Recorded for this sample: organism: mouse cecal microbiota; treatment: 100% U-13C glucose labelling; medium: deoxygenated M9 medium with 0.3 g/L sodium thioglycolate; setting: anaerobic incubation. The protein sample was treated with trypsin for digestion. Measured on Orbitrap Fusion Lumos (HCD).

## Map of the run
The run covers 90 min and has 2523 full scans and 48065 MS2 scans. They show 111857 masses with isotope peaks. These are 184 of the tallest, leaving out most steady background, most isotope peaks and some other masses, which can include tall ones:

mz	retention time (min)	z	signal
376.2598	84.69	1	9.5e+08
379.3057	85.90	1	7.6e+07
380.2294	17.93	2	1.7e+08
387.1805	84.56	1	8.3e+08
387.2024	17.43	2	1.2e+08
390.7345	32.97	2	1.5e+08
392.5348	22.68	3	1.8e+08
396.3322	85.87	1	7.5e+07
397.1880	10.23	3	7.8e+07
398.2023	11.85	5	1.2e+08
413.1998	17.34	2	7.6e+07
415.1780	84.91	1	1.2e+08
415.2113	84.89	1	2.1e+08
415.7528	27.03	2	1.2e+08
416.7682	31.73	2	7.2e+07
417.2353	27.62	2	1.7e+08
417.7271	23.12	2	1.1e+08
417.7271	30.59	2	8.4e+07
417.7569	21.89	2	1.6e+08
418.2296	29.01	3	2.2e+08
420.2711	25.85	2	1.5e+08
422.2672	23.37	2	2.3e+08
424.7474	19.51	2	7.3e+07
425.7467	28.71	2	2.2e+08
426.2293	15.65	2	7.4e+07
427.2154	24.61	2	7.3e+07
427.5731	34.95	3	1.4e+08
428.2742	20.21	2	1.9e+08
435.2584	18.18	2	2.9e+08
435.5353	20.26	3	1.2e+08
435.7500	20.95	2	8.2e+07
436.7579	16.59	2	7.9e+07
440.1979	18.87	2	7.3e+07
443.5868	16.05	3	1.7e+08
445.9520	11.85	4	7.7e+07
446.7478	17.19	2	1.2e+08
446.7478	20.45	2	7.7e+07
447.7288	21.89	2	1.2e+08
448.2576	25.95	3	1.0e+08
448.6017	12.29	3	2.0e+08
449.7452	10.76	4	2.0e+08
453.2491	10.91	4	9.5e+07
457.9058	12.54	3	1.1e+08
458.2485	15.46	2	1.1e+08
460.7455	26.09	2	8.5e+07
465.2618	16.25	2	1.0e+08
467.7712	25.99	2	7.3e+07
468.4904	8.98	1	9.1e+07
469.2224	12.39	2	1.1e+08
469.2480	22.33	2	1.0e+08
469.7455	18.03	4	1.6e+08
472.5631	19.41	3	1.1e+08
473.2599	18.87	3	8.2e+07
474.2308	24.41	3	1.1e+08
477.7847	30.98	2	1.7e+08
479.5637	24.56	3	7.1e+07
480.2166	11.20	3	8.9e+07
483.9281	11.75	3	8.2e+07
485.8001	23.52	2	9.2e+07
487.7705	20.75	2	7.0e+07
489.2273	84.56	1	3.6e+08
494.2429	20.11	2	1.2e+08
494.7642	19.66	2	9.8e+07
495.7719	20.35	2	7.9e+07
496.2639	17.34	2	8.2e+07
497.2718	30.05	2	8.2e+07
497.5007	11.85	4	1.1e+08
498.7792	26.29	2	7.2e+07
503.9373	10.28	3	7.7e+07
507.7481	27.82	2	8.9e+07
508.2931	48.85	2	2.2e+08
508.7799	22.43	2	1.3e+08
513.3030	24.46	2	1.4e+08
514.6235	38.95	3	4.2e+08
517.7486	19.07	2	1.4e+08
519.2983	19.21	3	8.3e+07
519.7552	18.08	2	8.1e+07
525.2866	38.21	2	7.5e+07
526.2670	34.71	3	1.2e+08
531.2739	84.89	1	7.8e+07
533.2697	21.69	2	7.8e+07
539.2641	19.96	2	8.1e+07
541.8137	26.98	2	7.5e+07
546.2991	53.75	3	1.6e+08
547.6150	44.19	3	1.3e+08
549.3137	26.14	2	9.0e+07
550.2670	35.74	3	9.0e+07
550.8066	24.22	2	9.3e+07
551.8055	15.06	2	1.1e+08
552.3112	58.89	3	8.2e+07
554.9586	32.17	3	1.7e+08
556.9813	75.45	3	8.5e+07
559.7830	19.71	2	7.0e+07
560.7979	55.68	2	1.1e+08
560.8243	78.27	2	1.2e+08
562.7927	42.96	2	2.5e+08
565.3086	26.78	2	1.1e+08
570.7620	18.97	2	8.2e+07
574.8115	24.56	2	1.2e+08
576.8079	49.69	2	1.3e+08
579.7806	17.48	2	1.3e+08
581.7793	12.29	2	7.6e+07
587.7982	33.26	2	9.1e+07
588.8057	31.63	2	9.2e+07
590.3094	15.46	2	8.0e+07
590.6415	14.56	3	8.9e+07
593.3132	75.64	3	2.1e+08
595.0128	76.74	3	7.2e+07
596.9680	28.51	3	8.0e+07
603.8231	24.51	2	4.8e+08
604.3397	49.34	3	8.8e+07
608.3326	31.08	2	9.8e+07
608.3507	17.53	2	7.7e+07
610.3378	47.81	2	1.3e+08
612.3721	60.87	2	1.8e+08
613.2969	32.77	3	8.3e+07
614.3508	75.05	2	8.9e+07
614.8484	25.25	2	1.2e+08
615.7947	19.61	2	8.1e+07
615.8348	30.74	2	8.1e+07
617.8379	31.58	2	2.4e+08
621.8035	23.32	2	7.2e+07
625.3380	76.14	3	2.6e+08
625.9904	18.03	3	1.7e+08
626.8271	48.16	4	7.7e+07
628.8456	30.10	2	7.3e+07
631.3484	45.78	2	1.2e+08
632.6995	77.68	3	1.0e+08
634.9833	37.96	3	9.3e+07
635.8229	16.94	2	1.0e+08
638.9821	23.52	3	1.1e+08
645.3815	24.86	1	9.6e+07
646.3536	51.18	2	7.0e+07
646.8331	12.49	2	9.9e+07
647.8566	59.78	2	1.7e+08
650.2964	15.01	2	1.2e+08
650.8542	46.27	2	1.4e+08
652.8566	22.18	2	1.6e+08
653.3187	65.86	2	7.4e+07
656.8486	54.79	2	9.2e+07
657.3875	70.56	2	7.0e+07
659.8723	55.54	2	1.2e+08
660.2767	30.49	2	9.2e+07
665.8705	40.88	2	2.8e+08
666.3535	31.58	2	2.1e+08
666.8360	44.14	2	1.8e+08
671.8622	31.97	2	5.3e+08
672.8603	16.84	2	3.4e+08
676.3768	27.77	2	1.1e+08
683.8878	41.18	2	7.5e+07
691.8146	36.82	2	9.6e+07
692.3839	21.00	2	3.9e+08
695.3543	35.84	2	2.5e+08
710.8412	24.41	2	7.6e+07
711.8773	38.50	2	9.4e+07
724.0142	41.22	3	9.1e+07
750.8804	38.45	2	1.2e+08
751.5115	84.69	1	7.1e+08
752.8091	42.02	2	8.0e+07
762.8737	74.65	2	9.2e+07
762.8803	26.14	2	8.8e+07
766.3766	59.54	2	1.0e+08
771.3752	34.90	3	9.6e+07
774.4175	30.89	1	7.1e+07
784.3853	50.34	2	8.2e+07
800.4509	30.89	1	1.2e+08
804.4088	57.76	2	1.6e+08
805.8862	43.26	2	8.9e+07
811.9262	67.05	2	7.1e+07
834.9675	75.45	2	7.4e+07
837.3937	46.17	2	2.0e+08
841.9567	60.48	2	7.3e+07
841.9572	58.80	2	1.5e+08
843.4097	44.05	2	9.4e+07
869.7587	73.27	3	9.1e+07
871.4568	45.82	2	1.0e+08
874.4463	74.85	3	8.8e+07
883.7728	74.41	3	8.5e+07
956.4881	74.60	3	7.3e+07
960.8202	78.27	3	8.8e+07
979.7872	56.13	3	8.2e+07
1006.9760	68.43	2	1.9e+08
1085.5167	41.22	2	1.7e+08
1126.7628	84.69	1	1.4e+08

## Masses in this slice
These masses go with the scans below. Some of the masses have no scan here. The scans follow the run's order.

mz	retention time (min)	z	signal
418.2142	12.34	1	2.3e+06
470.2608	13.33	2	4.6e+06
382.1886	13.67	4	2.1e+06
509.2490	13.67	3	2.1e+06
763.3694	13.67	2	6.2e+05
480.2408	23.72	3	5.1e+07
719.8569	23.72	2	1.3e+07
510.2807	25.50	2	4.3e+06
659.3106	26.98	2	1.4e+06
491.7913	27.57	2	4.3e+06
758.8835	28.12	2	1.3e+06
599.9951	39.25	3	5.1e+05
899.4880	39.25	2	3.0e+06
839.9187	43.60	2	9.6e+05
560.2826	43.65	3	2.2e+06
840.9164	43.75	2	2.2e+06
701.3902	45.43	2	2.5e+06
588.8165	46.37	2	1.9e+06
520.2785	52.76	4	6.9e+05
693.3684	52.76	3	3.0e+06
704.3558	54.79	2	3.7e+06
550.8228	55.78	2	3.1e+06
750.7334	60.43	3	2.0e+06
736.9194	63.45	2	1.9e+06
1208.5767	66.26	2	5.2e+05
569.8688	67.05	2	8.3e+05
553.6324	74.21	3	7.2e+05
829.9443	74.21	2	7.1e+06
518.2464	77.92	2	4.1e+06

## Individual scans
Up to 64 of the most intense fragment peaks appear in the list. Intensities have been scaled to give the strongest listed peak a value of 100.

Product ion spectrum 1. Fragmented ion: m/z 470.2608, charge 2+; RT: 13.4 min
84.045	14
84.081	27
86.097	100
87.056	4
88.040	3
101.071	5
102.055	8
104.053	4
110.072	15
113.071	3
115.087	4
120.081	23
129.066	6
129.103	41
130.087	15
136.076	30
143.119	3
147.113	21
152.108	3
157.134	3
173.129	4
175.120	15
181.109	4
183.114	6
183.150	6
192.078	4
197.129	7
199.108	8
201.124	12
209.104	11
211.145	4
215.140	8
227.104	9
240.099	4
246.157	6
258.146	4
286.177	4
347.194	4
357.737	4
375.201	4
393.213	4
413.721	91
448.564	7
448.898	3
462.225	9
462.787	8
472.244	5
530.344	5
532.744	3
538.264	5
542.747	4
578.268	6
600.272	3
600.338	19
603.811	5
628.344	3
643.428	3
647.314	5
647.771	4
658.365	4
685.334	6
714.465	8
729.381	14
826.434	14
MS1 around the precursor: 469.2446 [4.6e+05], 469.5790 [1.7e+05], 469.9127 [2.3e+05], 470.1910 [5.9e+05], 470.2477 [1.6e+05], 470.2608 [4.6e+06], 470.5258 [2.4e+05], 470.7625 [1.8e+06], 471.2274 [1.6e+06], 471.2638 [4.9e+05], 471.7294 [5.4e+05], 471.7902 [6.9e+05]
What each peak is:
imm(E-H2O)	84.045
imm(K-NH3)	84.081
imm(L/I)	86.097
imm(E)	102.055
y1-H2O	129.103
y1-NH3	130.087
y1	147.113
a2	183.150
int. PV	197.129
int. PE-CO	199.108
b2	211.145
int. PE	227.104
y2-H2O	258.146
y3	347.194
y8++	413.721
y6	600.338
y7	729.381
y8	826.434
Potential peptides:
1. IPEGPVAEK (99%)

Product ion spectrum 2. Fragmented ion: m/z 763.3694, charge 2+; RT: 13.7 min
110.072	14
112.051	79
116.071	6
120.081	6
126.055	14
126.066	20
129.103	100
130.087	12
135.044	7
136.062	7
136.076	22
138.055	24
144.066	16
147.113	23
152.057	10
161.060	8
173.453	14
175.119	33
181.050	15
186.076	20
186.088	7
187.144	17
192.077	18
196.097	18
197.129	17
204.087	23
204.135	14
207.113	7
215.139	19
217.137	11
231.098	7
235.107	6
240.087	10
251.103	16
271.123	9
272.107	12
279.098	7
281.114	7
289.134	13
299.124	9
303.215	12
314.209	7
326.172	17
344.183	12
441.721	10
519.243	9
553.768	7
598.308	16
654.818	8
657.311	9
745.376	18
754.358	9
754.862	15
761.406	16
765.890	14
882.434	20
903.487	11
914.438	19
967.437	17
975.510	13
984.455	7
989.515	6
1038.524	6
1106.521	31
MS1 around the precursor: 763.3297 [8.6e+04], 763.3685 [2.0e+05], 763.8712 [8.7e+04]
What each peak is:
imm(H)	110.072
imm(F)	120.081
y1	175.119
a2	217.137
y7++	441.721
y5	598.308
y6	745.376
precursor-NH3++	754.862
y7	882.434
y9	1038.524
Potential peptides:
1. MLENGVHFGHQTR (90%)

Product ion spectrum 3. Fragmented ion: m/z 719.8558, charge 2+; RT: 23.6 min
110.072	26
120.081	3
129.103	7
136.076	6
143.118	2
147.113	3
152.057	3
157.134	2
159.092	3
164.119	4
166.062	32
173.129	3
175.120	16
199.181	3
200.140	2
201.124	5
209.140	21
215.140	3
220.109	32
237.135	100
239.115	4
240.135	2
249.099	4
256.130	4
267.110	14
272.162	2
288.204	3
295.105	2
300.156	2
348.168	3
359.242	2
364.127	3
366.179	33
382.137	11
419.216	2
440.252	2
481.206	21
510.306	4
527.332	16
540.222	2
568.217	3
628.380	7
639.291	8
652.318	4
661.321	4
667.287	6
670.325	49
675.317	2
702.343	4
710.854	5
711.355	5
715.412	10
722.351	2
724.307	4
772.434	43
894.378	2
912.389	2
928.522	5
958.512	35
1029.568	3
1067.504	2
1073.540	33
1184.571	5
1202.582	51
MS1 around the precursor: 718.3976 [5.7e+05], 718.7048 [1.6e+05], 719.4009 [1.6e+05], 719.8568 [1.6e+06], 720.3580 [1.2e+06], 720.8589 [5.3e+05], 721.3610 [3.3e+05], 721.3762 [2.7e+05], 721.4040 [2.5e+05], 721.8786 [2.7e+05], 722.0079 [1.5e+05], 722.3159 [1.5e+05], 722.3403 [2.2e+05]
What each peak is:
imm(H)	110.072
imm(W)	159.092
y1	175.120
a2	209.140
b2	237.135
int. HE-CO	239.115
int. PAA	240.135
int. HE-H2O	249.099
int. HE	267.110
y2	288.204
b3-H2O	348.168
y3	359.242
int. HED-H2O	364.127
b3	366.179
int. HED	382.137
b4	481.206
y5-NH3	510.306
y5	527.332
int. HEDW	568.217
y6	628.380
a5	639.291
y12-H2O++	661.321
b5	667.287
y12++	670.325
precursor-H2O++	710.854
precursor-H2O++ 13C	711.355
y7	715.412
b6	724.307
y8	772.434
b8-H2O	894.378
b8	912.389
y9	958.512
y10	1073.540
y11-H2O	1184.571
y11	1202.582
Potential peptides:
1. VHEDWGSTPAAIR (99%)

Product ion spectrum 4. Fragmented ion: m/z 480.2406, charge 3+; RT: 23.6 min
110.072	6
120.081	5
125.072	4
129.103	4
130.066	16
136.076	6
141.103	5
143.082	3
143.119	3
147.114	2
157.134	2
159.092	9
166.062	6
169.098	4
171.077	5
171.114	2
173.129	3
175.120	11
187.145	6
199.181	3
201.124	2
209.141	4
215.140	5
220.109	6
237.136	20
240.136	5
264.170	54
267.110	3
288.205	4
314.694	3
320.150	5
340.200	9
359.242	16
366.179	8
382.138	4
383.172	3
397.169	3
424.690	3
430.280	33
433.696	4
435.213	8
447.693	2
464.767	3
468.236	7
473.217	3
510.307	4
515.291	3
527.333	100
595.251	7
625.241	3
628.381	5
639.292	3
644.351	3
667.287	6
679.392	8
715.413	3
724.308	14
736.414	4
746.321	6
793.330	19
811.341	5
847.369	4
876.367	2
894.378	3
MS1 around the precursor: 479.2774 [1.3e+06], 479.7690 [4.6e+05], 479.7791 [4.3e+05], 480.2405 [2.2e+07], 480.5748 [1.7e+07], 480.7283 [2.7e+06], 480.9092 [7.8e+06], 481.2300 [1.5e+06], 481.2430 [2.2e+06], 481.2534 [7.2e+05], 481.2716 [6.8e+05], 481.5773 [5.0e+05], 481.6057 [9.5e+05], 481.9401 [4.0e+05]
The same neutral mass as scan 3, at another charge and at about the same time. Shared peaks include that scan's b5, b6, y1, y2, y3, y5, y6 and y7.
What each peak is:
imm(H)	110.072
int. PA-CO	141.103
int. AA	143.082
imm(W)	159.092
int. PA	169.098
y1	175.120
a2	209.141
b2	237.136
int. PAA	240.136
y5++	264.170
int. HE	267.110
y2	288.205
y6++	314.694
y3	359.242
b3	366.179
int. HED	382.138
b7-H2O++	397.169
y4	430.280
b8-H2O++	447.693
y5-NH3	510.307
y5	527.333
y6	628.381
a5	639.292
b5	667.287
y7	715.413
b6	724.308
b7-H2O	793.330
b7	811.341
b8-H2O	894.378
Potential peptides:
1. VHEDWGSTPAAIR (99%)

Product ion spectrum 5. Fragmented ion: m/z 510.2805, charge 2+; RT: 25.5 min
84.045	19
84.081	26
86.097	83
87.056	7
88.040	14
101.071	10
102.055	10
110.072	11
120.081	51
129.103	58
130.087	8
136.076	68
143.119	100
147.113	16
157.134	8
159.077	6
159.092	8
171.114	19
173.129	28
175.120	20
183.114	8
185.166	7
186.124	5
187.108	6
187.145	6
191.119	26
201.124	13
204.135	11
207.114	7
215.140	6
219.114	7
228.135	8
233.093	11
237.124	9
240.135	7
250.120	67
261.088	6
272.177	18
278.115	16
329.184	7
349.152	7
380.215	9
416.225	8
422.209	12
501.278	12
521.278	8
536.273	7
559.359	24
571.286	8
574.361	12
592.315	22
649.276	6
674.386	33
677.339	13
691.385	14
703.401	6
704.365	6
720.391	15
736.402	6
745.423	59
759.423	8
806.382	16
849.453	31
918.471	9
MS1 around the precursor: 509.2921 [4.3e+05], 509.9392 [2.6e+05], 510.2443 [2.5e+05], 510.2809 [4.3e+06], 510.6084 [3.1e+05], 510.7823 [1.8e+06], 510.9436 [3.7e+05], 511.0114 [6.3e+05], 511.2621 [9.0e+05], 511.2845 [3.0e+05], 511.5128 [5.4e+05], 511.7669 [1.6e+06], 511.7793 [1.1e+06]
What each peak is: no ion series assigned
Potential peptides: no reliable match

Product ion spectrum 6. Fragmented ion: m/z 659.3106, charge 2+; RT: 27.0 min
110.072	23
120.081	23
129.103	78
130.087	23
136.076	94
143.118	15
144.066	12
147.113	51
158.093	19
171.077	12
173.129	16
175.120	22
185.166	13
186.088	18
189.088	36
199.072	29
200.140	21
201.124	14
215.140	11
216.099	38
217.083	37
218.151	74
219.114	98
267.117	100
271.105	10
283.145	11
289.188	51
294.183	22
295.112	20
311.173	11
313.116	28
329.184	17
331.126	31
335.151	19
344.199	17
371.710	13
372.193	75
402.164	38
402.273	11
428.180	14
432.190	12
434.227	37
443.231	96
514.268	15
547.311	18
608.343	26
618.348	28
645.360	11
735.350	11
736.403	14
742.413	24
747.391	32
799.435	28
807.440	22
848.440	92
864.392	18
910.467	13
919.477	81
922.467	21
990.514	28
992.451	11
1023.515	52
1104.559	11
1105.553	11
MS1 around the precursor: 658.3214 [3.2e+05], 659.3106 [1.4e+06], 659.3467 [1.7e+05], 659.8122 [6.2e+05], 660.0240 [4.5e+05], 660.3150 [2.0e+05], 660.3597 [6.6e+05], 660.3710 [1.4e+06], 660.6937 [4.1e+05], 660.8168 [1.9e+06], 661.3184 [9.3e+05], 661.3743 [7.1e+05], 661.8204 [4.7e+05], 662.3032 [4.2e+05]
What each peak is:
imm(F)	120.081
y1-H2O	129.103
y1-NH3	130.087
imm(Y)	136.076
y1	147.113
int. GSA	216.099
a2	267.117
y2	294.183
b2	295.112
y6	608.343
y7	736.403
y8	807.440
y9	922.467
y10	1023.515
Potential peptides:
1. YMTDAQGSAVFK (99%)

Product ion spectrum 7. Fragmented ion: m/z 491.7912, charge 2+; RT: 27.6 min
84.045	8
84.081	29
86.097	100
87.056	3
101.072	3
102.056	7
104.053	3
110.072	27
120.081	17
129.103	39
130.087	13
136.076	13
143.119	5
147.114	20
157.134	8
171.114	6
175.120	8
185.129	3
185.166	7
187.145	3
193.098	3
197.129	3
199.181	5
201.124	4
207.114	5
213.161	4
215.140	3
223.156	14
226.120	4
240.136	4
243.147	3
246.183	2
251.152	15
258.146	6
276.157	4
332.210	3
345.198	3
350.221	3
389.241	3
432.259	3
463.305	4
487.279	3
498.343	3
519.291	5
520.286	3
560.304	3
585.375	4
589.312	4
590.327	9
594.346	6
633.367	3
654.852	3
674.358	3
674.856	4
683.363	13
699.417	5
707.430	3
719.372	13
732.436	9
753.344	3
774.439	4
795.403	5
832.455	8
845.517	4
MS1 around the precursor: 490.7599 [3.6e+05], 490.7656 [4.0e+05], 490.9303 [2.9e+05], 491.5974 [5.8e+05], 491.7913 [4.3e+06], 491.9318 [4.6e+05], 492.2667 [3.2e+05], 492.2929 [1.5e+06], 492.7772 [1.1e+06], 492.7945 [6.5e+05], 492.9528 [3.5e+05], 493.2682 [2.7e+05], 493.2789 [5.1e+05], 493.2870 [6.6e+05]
What each peak is:
imm(E-H2O)	84.045
imm(K-NH3)	84.081
imm(L/I)	86.097
imm(E)	102.056
imm(M)	104.053
imm(H)	110.072
y1-H2O	129.103
y1-NH3	130.087
y1	147.114
int. LV-CO	185.166
int. LV	213.161
a2	223.156
b2	251.152
y2-H2O	258.146
y2	276.157
b3-H2O	332.210
b3	350.221
y3	389.241
b4	463.305
y4	520.286
b5	594.346
y5	633.367
b6	707.430
y6	732.436
y7	845.517
Potential peptides:
1. HLVLMLEK (99%)

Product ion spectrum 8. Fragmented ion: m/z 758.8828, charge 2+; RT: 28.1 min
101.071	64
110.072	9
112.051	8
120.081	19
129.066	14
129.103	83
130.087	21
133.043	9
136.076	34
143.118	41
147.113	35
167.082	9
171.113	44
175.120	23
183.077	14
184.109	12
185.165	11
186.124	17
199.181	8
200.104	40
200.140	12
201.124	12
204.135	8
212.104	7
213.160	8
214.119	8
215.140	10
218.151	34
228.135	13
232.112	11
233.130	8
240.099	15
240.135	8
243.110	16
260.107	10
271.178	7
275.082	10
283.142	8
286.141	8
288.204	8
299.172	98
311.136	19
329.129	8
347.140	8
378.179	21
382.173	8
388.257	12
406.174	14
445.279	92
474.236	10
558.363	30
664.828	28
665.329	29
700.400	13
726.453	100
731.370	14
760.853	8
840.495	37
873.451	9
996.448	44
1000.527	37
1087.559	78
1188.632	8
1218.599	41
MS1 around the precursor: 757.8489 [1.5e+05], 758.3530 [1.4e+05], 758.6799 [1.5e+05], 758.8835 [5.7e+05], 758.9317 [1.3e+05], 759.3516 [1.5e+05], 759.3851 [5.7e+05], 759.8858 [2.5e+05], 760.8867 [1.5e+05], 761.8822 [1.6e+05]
What each peak is:
imm(Q)	101.071
y1-H2O	129.103
y1-NH3	130.087
imm(C(cam))	133.043
a2	143.118
y1	147.113
b2	171.113
int. NP-CO	184.109
int. AQ	200.104
y2-H2O	200.140
y2-NH3	201.124
int. NP	212.104
y2	218.151
int. IGG	228.135
int. QM-CO	232.112
int. QM	260.107
a3	271.178
int. C(+57.02)N	275.082
int. NPA	283.142
b3	299.172
int. QMS-H2O	329.129
int. QMS	347.140
y4	388.257
y5	445.279
y6	558.363
y13-H2O++	664.828
y13-H2O++ 13C	665.329
y8	726.453
y9	840.495
y10	1000.527
y11	1087.559
y12	1218.599
Potential peptides:
1. VAQMSC(+57.02)NPAIGGIAK (99%)

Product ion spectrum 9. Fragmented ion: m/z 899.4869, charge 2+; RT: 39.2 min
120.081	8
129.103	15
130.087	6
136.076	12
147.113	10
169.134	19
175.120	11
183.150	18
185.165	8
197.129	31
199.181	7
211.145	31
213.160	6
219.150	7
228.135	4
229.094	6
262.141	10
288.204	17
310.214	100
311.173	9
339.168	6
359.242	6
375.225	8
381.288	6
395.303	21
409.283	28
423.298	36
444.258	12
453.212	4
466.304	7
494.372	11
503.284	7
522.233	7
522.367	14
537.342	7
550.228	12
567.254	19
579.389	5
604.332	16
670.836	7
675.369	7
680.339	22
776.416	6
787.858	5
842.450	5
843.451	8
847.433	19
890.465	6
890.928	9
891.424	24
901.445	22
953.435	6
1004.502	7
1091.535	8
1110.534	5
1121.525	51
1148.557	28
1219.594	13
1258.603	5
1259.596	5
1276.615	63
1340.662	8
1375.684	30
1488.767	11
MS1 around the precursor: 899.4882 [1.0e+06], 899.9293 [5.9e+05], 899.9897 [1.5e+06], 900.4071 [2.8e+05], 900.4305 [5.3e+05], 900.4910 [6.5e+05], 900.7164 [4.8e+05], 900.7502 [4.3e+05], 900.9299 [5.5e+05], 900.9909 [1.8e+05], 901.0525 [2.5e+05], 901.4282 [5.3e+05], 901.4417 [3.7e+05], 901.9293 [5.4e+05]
What each peak is:
y1-H2O	129.103
y1-NH3	130.087
y1	147.113
int. PV-CO	169.134
a2	183.150
int. VI-CO	185.165
int. PV	197.129
b2	211.145
int. VI	213.160
int. VGA	228.135
int. NN	229.094
y2	262.141
b3	310.214
y3	375.225
a4	395.303
int. PVIV	409.283
b4	423.298
int. PVIVG	466.304
a5	494.372
y4	503.284
b5	522.367
int. PVIVGA	537.342
b6	579.389
y5	604.332
y6	675.369
y7	776.416
y8	890.465
y9	1004.502
y10	1091.535
y11	1148.557
y12	1219.594
y13-H2O	1258.603
y13-NH3	1259.596
y13	1276.615
y14	1375.684
y15	1488.767
Potential peptides:
1. IPVIVGAGSNNTATQLDK (99%)

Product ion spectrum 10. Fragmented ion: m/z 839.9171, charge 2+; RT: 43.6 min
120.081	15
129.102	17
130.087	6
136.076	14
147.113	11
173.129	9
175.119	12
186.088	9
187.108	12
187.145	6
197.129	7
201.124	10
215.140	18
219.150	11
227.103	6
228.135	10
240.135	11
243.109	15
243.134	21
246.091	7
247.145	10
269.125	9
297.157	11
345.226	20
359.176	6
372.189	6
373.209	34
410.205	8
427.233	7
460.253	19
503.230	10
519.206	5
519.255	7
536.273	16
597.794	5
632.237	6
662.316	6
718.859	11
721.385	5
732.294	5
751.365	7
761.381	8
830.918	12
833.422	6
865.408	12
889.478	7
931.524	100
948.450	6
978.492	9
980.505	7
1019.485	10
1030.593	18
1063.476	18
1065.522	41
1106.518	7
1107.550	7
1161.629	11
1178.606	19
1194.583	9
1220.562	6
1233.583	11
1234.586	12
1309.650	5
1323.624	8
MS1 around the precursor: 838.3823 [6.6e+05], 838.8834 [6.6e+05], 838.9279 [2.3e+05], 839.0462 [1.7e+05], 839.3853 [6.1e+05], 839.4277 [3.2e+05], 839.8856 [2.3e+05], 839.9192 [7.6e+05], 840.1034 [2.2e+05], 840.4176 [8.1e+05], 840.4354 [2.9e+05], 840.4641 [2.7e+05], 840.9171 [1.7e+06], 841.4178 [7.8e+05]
What each peak is:
y1	175.119
a2	215.140
b2	243.134
y7-H2O++	372.189
y5	519.255
y11++	597.794
y12++	662.316
y13++	718.859
y7	761.381
precursor-H2O++	830.918
y8	889.478
y10	1107.550
y11	1194.583
y12	1323.624
Potential peptides:
1. ELIESSMKEIAEGSR (99%)

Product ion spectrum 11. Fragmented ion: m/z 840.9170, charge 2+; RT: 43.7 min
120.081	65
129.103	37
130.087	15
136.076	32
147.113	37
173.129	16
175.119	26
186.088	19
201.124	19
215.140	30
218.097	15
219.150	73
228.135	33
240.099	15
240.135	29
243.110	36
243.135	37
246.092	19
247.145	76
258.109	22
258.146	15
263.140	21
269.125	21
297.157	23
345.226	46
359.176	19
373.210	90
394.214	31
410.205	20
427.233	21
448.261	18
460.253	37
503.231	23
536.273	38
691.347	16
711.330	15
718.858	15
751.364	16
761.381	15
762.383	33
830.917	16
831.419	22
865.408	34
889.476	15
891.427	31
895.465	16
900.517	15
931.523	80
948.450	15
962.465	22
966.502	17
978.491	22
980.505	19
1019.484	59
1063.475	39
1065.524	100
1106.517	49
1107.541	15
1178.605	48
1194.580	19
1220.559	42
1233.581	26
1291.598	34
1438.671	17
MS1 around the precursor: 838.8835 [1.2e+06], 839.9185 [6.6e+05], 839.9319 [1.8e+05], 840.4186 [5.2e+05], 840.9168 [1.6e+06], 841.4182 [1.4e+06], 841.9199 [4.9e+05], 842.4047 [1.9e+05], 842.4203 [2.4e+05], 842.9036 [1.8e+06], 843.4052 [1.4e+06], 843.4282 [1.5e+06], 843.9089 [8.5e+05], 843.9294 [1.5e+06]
What each peak is:
y1	175.119
a2	215.140
b2	243.135
y13++	718.858
y7	761.381
y7 13C	762.383
precursor-H2O++	830.917
precursor-H2O++ 13C	831.419
y8	889.476
y10	1107.541
y11	1194.580
Potential peptides:
1. ELIESSMKEIAEGSR with an M+2 precursor (65%)
2. KELDQLSIM(+15.99)C(+57.02)GVNR with an M+2 precursor (10%)

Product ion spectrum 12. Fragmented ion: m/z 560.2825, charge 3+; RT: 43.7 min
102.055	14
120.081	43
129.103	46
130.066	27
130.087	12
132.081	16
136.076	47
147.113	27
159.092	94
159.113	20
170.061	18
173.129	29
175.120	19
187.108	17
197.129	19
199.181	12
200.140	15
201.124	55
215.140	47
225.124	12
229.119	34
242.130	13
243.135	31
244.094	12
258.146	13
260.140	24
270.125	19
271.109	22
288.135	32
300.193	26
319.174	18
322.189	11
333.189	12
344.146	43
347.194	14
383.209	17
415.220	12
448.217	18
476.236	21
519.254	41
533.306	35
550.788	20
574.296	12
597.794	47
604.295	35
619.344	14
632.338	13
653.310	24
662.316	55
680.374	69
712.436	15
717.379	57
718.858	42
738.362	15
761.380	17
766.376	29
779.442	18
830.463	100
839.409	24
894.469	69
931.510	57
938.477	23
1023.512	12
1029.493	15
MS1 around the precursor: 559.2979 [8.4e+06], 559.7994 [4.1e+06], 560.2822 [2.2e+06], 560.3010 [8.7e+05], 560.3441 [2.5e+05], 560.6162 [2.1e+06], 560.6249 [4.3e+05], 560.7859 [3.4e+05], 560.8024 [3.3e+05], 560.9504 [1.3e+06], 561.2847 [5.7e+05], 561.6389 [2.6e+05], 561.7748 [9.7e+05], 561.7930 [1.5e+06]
The same neutral mass as scan 10, at another charge and at about the same time. The peaks in common include that scan's b2, y1, y5, y7, y11++, y12++ and y13++.
What each peak is:
a1	102.055
y1	175.120
a2	215.140
b2-H2O	225.124
b2	243.135
y3	319.174
y4	448.217
y5	519.254
y11++	597.794
y6	632.338
y12-H2O++	653.310
y12++	662.316
y13++	718.858
y7	761.380
b9-H2O	1029.493
Potential peptides:
1. ELIESSMKEIAEGSR (99%)

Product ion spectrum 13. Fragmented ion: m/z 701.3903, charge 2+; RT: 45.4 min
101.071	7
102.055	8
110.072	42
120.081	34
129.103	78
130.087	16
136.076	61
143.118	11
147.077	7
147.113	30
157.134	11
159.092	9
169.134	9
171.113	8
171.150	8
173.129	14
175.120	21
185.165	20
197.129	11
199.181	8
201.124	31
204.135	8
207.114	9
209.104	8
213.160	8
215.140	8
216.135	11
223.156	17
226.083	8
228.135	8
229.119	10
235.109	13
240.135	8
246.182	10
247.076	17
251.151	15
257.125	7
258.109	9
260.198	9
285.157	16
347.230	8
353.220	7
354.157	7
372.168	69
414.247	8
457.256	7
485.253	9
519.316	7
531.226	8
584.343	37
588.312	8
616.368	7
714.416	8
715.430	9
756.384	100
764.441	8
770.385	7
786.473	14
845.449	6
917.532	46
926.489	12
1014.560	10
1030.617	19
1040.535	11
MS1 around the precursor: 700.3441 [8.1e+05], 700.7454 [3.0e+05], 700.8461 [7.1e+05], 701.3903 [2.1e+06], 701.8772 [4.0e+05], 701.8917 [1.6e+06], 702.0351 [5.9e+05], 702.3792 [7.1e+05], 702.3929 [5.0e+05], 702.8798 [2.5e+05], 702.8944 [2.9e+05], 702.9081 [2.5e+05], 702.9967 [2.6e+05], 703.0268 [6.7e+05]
What each peak is: no ion series assigned
Potential peptides: unknown

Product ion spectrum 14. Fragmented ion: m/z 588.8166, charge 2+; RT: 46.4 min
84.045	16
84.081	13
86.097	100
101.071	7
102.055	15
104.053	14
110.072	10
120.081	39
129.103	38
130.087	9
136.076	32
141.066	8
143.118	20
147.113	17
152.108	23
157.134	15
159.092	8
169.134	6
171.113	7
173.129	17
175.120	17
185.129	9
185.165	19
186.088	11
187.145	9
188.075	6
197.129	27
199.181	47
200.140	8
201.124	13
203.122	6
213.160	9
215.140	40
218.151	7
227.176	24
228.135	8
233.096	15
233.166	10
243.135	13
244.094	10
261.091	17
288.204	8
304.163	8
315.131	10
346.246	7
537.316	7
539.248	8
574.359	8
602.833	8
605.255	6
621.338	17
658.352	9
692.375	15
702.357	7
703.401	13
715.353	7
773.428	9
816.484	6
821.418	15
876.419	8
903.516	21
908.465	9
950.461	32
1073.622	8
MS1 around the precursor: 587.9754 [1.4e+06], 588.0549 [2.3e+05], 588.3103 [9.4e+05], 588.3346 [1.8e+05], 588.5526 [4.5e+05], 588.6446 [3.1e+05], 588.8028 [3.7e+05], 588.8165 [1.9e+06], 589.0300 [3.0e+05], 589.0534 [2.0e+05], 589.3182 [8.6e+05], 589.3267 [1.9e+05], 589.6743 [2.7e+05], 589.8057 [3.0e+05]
What each peak is:
imm(E-H2O)	84.045
imm(L/I)	86.097
imm(E)	102.055
imm(F)	120.081
y1	175.120
a2	199.181
b2	227.176
y2	288.204
y5	621.338
y6	692.375
y7	821.418
y8	950.461
Potential peptides:
1. ILEEAGFEIR (99%)

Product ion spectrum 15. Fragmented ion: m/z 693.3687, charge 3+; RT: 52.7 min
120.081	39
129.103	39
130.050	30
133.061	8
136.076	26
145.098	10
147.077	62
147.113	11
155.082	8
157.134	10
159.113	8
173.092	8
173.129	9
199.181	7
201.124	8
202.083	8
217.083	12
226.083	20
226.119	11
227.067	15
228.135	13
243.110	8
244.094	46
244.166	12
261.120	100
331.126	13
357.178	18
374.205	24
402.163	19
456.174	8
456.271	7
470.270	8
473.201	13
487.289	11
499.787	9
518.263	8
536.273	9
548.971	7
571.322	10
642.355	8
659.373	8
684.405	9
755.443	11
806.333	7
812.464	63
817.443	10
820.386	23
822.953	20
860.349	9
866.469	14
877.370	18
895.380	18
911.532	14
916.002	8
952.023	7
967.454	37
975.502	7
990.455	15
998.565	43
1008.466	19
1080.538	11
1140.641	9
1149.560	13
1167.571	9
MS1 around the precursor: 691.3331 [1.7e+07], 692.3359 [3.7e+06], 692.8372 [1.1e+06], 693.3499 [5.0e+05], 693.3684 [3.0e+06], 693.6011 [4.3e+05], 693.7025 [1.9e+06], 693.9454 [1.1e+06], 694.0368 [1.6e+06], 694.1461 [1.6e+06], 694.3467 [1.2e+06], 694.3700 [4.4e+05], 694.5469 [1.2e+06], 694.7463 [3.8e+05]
What each peak is:
imm(F)	120.081
y1-H2O	129.103
imm(Y)	136.076
y1	147.113
int. AGV	228.135
int. EAGV	357.178
y9++	456.271
y4	470.270
y10++	499.787
y5	571.322
y6	684.405
y7	755.443
y8	812.464
b8	820.386
y9	911.532
b9	967.454
y19++	975.502
y10	998.565
b10	1080.538
b11-H2O	1149.560
b11	1167.571
Potential peptides:
1. KYGEAGVDFISVGALTHSVK (99%)

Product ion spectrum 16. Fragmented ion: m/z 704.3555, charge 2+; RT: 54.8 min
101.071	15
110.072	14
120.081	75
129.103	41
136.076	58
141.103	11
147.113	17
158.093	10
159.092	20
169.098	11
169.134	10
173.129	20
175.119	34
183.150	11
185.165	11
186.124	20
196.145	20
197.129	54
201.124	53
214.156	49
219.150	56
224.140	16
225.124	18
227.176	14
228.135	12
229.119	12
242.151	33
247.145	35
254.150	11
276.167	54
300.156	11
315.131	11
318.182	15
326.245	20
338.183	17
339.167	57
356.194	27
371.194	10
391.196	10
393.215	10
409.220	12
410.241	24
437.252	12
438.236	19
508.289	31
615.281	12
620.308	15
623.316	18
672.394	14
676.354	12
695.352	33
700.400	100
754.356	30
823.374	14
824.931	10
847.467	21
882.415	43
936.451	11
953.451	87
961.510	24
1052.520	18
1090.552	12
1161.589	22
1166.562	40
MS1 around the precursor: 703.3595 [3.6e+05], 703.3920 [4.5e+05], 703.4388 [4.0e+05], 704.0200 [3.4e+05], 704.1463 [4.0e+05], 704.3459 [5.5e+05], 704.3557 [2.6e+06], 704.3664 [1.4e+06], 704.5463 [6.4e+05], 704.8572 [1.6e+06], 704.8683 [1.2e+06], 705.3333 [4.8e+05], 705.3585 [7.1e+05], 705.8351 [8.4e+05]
What each peak is:
a1	101.071
imm(F)	120.081
y1-NH3	158.093
y1	175.119
a2	214.156
b2-H2O	224.140
b2-NH3	225.124
int. LN	228.135
b2	242.151
b3-H2O	338.183
b3-NH3	339.167
b3	356.194
y3	409.220
b4-H2O	437.252
b4-NH3	438.236
y4	508.289
y5	623.316
precursor-H2O++	695.352
y6	754.356
y7	882.415
y8	953.451
y9	1052.520
y10	1166.562
Potential peptides:
1. QLNVAQMDVFSR (99%)
Likely interfering peptide: VFAENFPIVDTR (2+), giving b2 247.145, y2 276.167, b3 318.182, y3 391.196, y6 700.400, y7 847.467, y8 961.510, y9 1090.552, y10 1161.589

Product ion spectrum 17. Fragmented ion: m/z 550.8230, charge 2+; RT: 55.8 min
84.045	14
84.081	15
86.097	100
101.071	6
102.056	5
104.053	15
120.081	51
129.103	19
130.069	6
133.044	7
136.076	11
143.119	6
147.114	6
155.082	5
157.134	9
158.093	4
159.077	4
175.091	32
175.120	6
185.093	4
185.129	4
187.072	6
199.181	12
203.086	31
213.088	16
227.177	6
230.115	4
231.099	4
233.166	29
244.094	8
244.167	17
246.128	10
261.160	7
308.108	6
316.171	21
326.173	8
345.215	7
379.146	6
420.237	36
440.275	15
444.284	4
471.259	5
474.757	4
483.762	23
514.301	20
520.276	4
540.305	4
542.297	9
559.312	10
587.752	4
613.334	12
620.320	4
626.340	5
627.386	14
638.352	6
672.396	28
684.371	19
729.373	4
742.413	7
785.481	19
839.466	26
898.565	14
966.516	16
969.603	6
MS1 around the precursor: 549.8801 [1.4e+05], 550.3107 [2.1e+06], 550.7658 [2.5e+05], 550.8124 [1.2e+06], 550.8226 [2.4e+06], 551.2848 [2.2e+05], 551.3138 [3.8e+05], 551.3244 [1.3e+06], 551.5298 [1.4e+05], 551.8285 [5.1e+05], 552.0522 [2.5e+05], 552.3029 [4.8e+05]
What each peak is:
imm(K-NH3)	84.081
imm(L/I)	86.097
imm(M)	104.053
y1-H2O	129.103
y1	147.114
a2	175.091
b2	203.086
y2	244.167
b3	316.171
y3	345.215
y4	444.284
y5	559.312
y6	672.396
y7	785.481
b8-H2O	839.466
y8	898.565
y9	969.603
Potential peptides:
1. MALLLDVTPK (99%)

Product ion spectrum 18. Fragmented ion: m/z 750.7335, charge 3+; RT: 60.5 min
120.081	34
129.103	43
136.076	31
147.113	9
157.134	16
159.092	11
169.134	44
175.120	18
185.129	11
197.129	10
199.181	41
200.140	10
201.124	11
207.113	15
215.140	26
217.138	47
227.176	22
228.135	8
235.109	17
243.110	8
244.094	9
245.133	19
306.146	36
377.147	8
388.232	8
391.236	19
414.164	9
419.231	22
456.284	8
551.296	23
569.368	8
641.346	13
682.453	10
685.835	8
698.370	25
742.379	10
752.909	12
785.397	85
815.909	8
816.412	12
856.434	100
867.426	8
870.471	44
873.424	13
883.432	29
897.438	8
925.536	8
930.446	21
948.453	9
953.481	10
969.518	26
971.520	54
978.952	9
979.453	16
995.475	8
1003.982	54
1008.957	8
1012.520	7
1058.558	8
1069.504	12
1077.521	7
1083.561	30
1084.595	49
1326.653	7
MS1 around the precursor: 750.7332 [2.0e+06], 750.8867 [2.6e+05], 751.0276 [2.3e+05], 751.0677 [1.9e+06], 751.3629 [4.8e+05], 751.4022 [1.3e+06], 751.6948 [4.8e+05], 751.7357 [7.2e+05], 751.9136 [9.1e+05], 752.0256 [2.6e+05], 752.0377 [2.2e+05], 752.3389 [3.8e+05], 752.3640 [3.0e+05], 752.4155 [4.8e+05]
What each peak is:
imm(F)	120.081
imm(Y)	136.076
int. LA-CO	157.134
b3-H2O++	169.134
y1	175.120
int. LA	185.129
a2	199.181
int. NL-CO	200.140
int. SF-CO	207.113
b2	227.176
int. NL	228.135
int. SF	235.109
int. QN	243.110
int. DQ	244.094
int. ASF	306.146
y3	388.232
int. LASF	419.231
int. IKVD	456.284
y4	551.296
b5	569.368
b11++	641.346
b6	682.453
y5	698.370
y6	785.397
y7	856.434
b8	925.536
y8	969.518
y17++	1012.520
y9	1083.561
Potential peptides:
1. IIKVDIDQNQNLASFYNVR (99%)

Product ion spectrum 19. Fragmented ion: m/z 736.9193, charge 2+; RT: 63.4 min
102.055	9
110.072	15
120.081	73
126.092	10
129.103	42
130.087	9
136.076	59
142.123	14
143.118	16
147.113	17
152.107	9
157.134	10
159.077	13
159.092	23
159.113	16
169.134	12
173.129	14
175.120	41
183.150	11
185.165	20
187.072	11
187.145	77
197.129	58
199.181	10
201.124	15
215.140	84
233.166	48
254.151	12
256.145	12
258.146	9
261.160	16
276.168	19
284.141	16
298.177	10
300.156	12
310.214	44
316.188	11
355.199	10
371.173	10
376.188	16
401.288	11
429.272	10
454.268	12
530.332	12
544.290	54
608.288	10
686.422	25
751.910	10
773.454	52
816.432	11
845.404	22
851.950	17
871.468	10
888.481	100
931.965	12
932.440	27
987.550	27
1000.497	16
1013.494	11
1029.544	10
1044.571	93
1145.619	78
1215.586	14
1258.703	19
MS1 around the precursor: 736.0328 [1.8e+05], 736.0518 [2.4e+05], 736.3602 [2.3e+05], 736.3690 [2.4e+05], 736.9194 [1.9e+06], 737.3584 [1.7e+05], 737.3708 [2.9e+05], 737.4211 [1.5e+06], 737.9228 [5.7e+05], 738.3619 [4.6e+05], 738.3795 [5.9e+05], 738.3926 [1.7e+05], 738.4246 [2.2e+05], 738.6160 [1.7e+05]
What each peak is:
imm(E)	102.055
int. TG	159.077
y1	175.120
a2	187.145
b2-H2O	197.129
b2	215.140
int. TGV	258.146
int. TLT-H2O	298.177
b3-H2O	310.214
int. TLT	316.188
y3	401.288
b4	429.272
y4	530.332
y6	686.422
y7	773.454
y8	888.481
y9	987.550
y10	1044.571
y11	1145.619
y12	1258.703
Potential peptides:
1. ITLTGVDSGVELLR (99%)

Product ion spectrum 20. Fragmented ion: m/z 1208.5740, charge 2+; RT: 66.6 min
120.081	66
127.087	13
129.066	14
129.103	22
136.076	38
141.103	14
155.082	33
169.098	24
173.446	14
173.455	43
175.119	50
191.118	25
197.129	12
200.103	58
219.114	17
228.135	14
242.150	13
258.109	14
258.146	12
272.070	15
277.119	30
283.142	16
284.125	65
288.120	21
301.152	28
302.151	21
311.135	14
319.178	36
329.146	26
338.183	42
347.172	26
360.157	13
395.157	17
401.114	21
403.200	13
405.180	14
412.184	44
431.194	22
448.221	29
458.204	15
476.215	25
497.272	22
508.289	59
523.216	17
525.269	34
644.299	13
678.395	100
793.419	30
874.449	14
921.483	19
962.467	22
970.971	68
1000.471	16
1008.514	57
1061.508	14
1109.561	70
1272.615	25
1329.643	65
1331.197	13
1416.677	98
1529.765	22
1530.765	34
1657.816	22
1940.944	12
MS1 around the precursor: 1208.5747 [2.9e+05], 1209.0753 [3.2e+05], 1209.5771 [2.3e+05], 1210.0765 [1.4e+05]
What each peak is:
imm(F)	120.081
b2	129.066
imm(Y)	136.076
int. PA-CO	141.103
int. PA	169.098
y1	175.119
int. AF-CO	191.118
b3	200.103
int. AF	219.114
int. GLG	228.135
int. QL	242.150
int. LSG	258.146
int. FE	277.119
int. PAD	284.125
a4	319.178
y2	338.183
b4	347.172
int. PADQ	412.184
a5	448.221
b5-H2O	458.204
b5	476.215
y4	508.289
int. PADQL	525.269
b7	644.299
y6	678.395
y7	793.419
y8	921.483
y18-NH3++	962.467
y18++	970.971
b10	1000.471
y9	1008.514
y10	1109.561
y11	1272.615
y12	1329.643
y13	1416.677
y14	1529.765
y14 13C	1530.765
y15	1657.816
y18	1940.944
Potential peptides:
1. GAAFEPADQLSGYTSQDGLGIYR (99%)

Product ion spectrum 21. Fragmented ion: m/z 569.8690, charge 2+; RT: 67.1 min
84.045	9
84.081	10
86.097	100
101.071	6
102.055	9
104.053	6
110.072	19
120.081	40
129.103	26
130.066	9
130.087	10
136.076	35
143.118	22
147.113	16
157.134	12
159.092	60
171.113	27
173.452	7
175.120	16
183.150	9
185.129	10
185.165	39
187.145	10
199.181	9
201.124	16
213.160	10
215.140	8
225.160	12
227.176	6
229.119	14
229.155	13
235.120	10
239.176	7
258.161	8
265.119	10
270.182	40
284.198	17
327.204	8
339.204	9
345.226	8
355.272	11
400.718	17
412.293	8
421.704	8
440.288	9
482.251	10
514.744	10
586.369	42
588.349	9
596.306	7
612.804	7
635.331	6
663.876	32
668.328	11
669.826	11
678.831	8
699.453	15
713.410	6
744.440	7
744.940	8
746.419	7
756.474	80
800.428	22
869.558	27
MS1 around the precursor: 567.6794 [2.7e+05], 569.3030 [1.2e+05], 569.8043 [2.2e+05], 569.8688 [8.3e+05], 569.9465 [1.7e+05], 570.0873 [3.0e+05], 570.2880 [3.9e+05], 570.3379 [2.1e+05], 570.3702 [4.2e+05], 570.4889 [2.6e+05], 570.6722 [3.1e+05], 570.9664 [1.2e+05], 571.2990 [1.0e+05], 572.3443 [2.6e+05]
What each peak is:
imm(L/I)	86.097
a2	143.118
b2	171.113
y1	175.120
b3	270.182
int. IGL	284.198
int. GVIG	327.204
y3	345.226
a5	412.293
b5	440.288
y6	586.369
y7	699.453
y8	756.474
y9	869.558
Potential peptides:
1. LGVIGLGAIGIR (99%)

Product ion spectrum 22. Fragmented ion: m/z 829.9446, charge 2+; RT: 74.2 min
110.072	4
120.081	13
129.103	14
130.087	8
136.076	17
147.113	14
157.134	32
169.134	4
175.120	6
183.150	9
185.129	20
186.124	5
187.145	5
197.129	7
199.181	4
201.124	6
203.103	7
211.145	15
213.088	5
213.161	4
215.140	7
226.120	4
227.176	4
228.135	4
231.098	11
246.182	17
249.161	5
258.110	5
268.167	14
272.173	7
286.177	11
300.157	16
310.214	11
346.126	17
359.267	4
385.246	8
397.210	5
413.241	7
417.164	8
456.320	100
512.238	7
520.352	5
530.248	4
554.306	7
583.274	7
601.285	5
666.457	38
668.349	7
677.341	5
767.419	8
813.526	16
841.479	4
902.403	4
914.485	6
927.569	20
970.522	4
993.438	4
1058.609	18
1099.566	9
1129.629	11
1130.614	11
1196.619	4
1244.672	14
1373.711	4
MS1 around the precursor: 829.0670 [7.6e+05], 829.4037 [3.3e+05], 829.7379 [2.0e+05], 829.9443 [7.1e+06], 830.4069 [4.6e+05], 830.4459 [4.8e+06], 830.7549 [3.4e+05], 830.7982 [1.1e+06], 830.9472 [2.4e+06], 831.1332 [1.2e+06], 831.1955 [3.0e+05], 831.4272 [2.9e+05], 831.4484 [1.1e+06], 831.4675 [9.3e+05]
What each peak is:
imm(F)	120.081
y1-H2O	129.103
y1-NH3	130.087
y1	147.113
a2	157.134
int. PI-CO	183.150
b2	185.129
int. LT-CO	187.145
int. LT-H2O	197.129
int. TE-CO	203.103
int. PI	211.145
int. TE-H2O	213.088
int. LV	213.161
int. LT	215.140
int. TE	231.098
y2	246.182
b3-H2O	268.167
b3	286.177
int. PLV	310.214
int. TED	346.126
y3	359.267
b4-H2O	397.210
int. TEDA	417.164
y4	456.320
b5-H2O	512.238
int. PIPLV	520.352
b5	530.248
b6-H2O	583.274
b6	601.285
y6	666.457
y7	813.526
y8	927.569
b9	993.438
y9	1058.609
y11	1244.672
y12	1373.711
Potential peptides:
1. ALTEDAMNFPIPLVK (99%)

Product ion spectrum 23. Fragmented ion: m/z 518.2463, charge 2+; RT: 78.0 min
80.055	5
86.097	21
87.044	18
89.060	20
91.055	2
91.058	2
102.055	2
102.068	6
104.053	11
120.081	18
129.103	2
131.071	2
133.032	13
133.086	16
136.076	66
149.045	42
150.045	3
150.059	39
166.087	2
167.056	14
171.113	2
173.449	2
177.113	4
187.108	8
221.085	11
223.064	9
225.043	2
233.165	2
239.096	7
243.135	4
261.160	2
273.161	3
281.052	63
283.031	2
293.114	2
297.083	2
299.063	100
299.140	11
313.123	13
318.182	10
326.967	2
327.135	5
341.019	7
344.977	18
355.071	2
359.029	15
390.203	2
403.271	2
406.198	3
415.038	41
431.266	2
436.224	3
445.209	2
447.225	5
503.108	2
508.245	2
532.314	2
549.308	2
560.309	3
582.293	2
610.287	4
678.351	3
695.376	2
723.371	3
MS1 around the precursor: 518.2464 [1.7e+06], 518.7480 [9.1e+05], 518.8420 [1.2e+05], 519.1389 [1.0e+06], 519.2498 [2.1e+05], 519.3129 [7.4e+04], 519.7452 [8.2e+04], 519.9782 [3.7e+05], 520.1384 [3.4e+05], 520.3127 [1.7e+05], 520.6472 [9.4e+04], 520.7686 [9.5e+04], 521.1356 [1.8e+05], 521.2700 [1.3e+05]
What each peak is:
imm(L/I)	86.097
imm(E)	102.055
imm(M)	104.053
imm(F)	120.081
imm(Y)	136.076
y1	150.059
b2	171.113
y2	313.123
b3	318.182
int. FLE	390.203
a4	403.271
int. LEY	406.198
b4	431.266
int. GFLE	447.225
a5	532.314
b5	560.309
a6	695.376
b6	723.371
Potential peptides:
1. LGFLEYYM (75%)

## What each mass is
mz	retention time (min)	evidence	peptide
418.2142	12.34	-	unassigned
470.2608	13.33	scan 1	IPEGPVAEK
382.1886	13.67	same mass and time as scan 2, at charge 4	MLENGVHFGHQTR
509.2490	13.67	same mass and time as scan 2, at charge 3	MLENGVHFGHQTR
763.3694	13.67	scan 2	MLENGVHFGHQTR
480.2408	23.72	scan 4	VHEDWGSTPAAIR
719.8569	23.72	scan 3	VHEDWGSTPAAIR
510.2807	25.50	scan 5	unassigned
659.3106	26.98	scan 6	YMTDAQGSAVFK
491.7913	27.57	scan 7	HLVLMLEK
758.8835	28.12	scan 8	VAQMSC(+57.02)NPAIGGIAK
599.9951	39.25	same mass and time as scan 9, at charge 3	IPVIVGAGSNNTATQLDK
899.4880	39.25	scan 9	IPVIVGAGSNNTATQLDK
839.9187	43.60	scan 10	ELIESSMKEIAEGSR
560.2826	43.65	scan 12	ELIESSMKEIAEGSR
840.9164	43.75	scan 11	ELIESSMKEIAEGSR with an M+2 precursor (uncertain)
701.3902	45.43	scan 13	unassigned
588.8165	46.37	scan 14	ILEEAGFEIR
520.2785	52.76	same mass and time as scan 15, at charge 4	KYGEAGVDFISVGALTHSVK
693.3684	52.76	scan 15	KYGEAGVDFISVGALTHSVK
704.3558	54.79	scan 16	QLNVAQMDVFSR
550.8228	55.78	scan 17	MALLLDVTPK
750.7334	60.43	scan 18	IIKVDIDQNQNLASFYNVR
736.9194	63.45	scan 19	ITLTGVDSGVELLR
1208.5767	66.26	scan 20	GAAFEPADQLSGYTSQDGLGIYR
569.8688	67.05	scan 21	LGVIGLGAIGIR
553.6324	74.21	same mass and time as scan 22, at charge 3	ALTEDAMNFPIPLVK
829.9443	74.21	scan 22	ALTEDAMNFPIPLVK
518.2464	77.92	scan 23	LGFLEYYM (uncertain)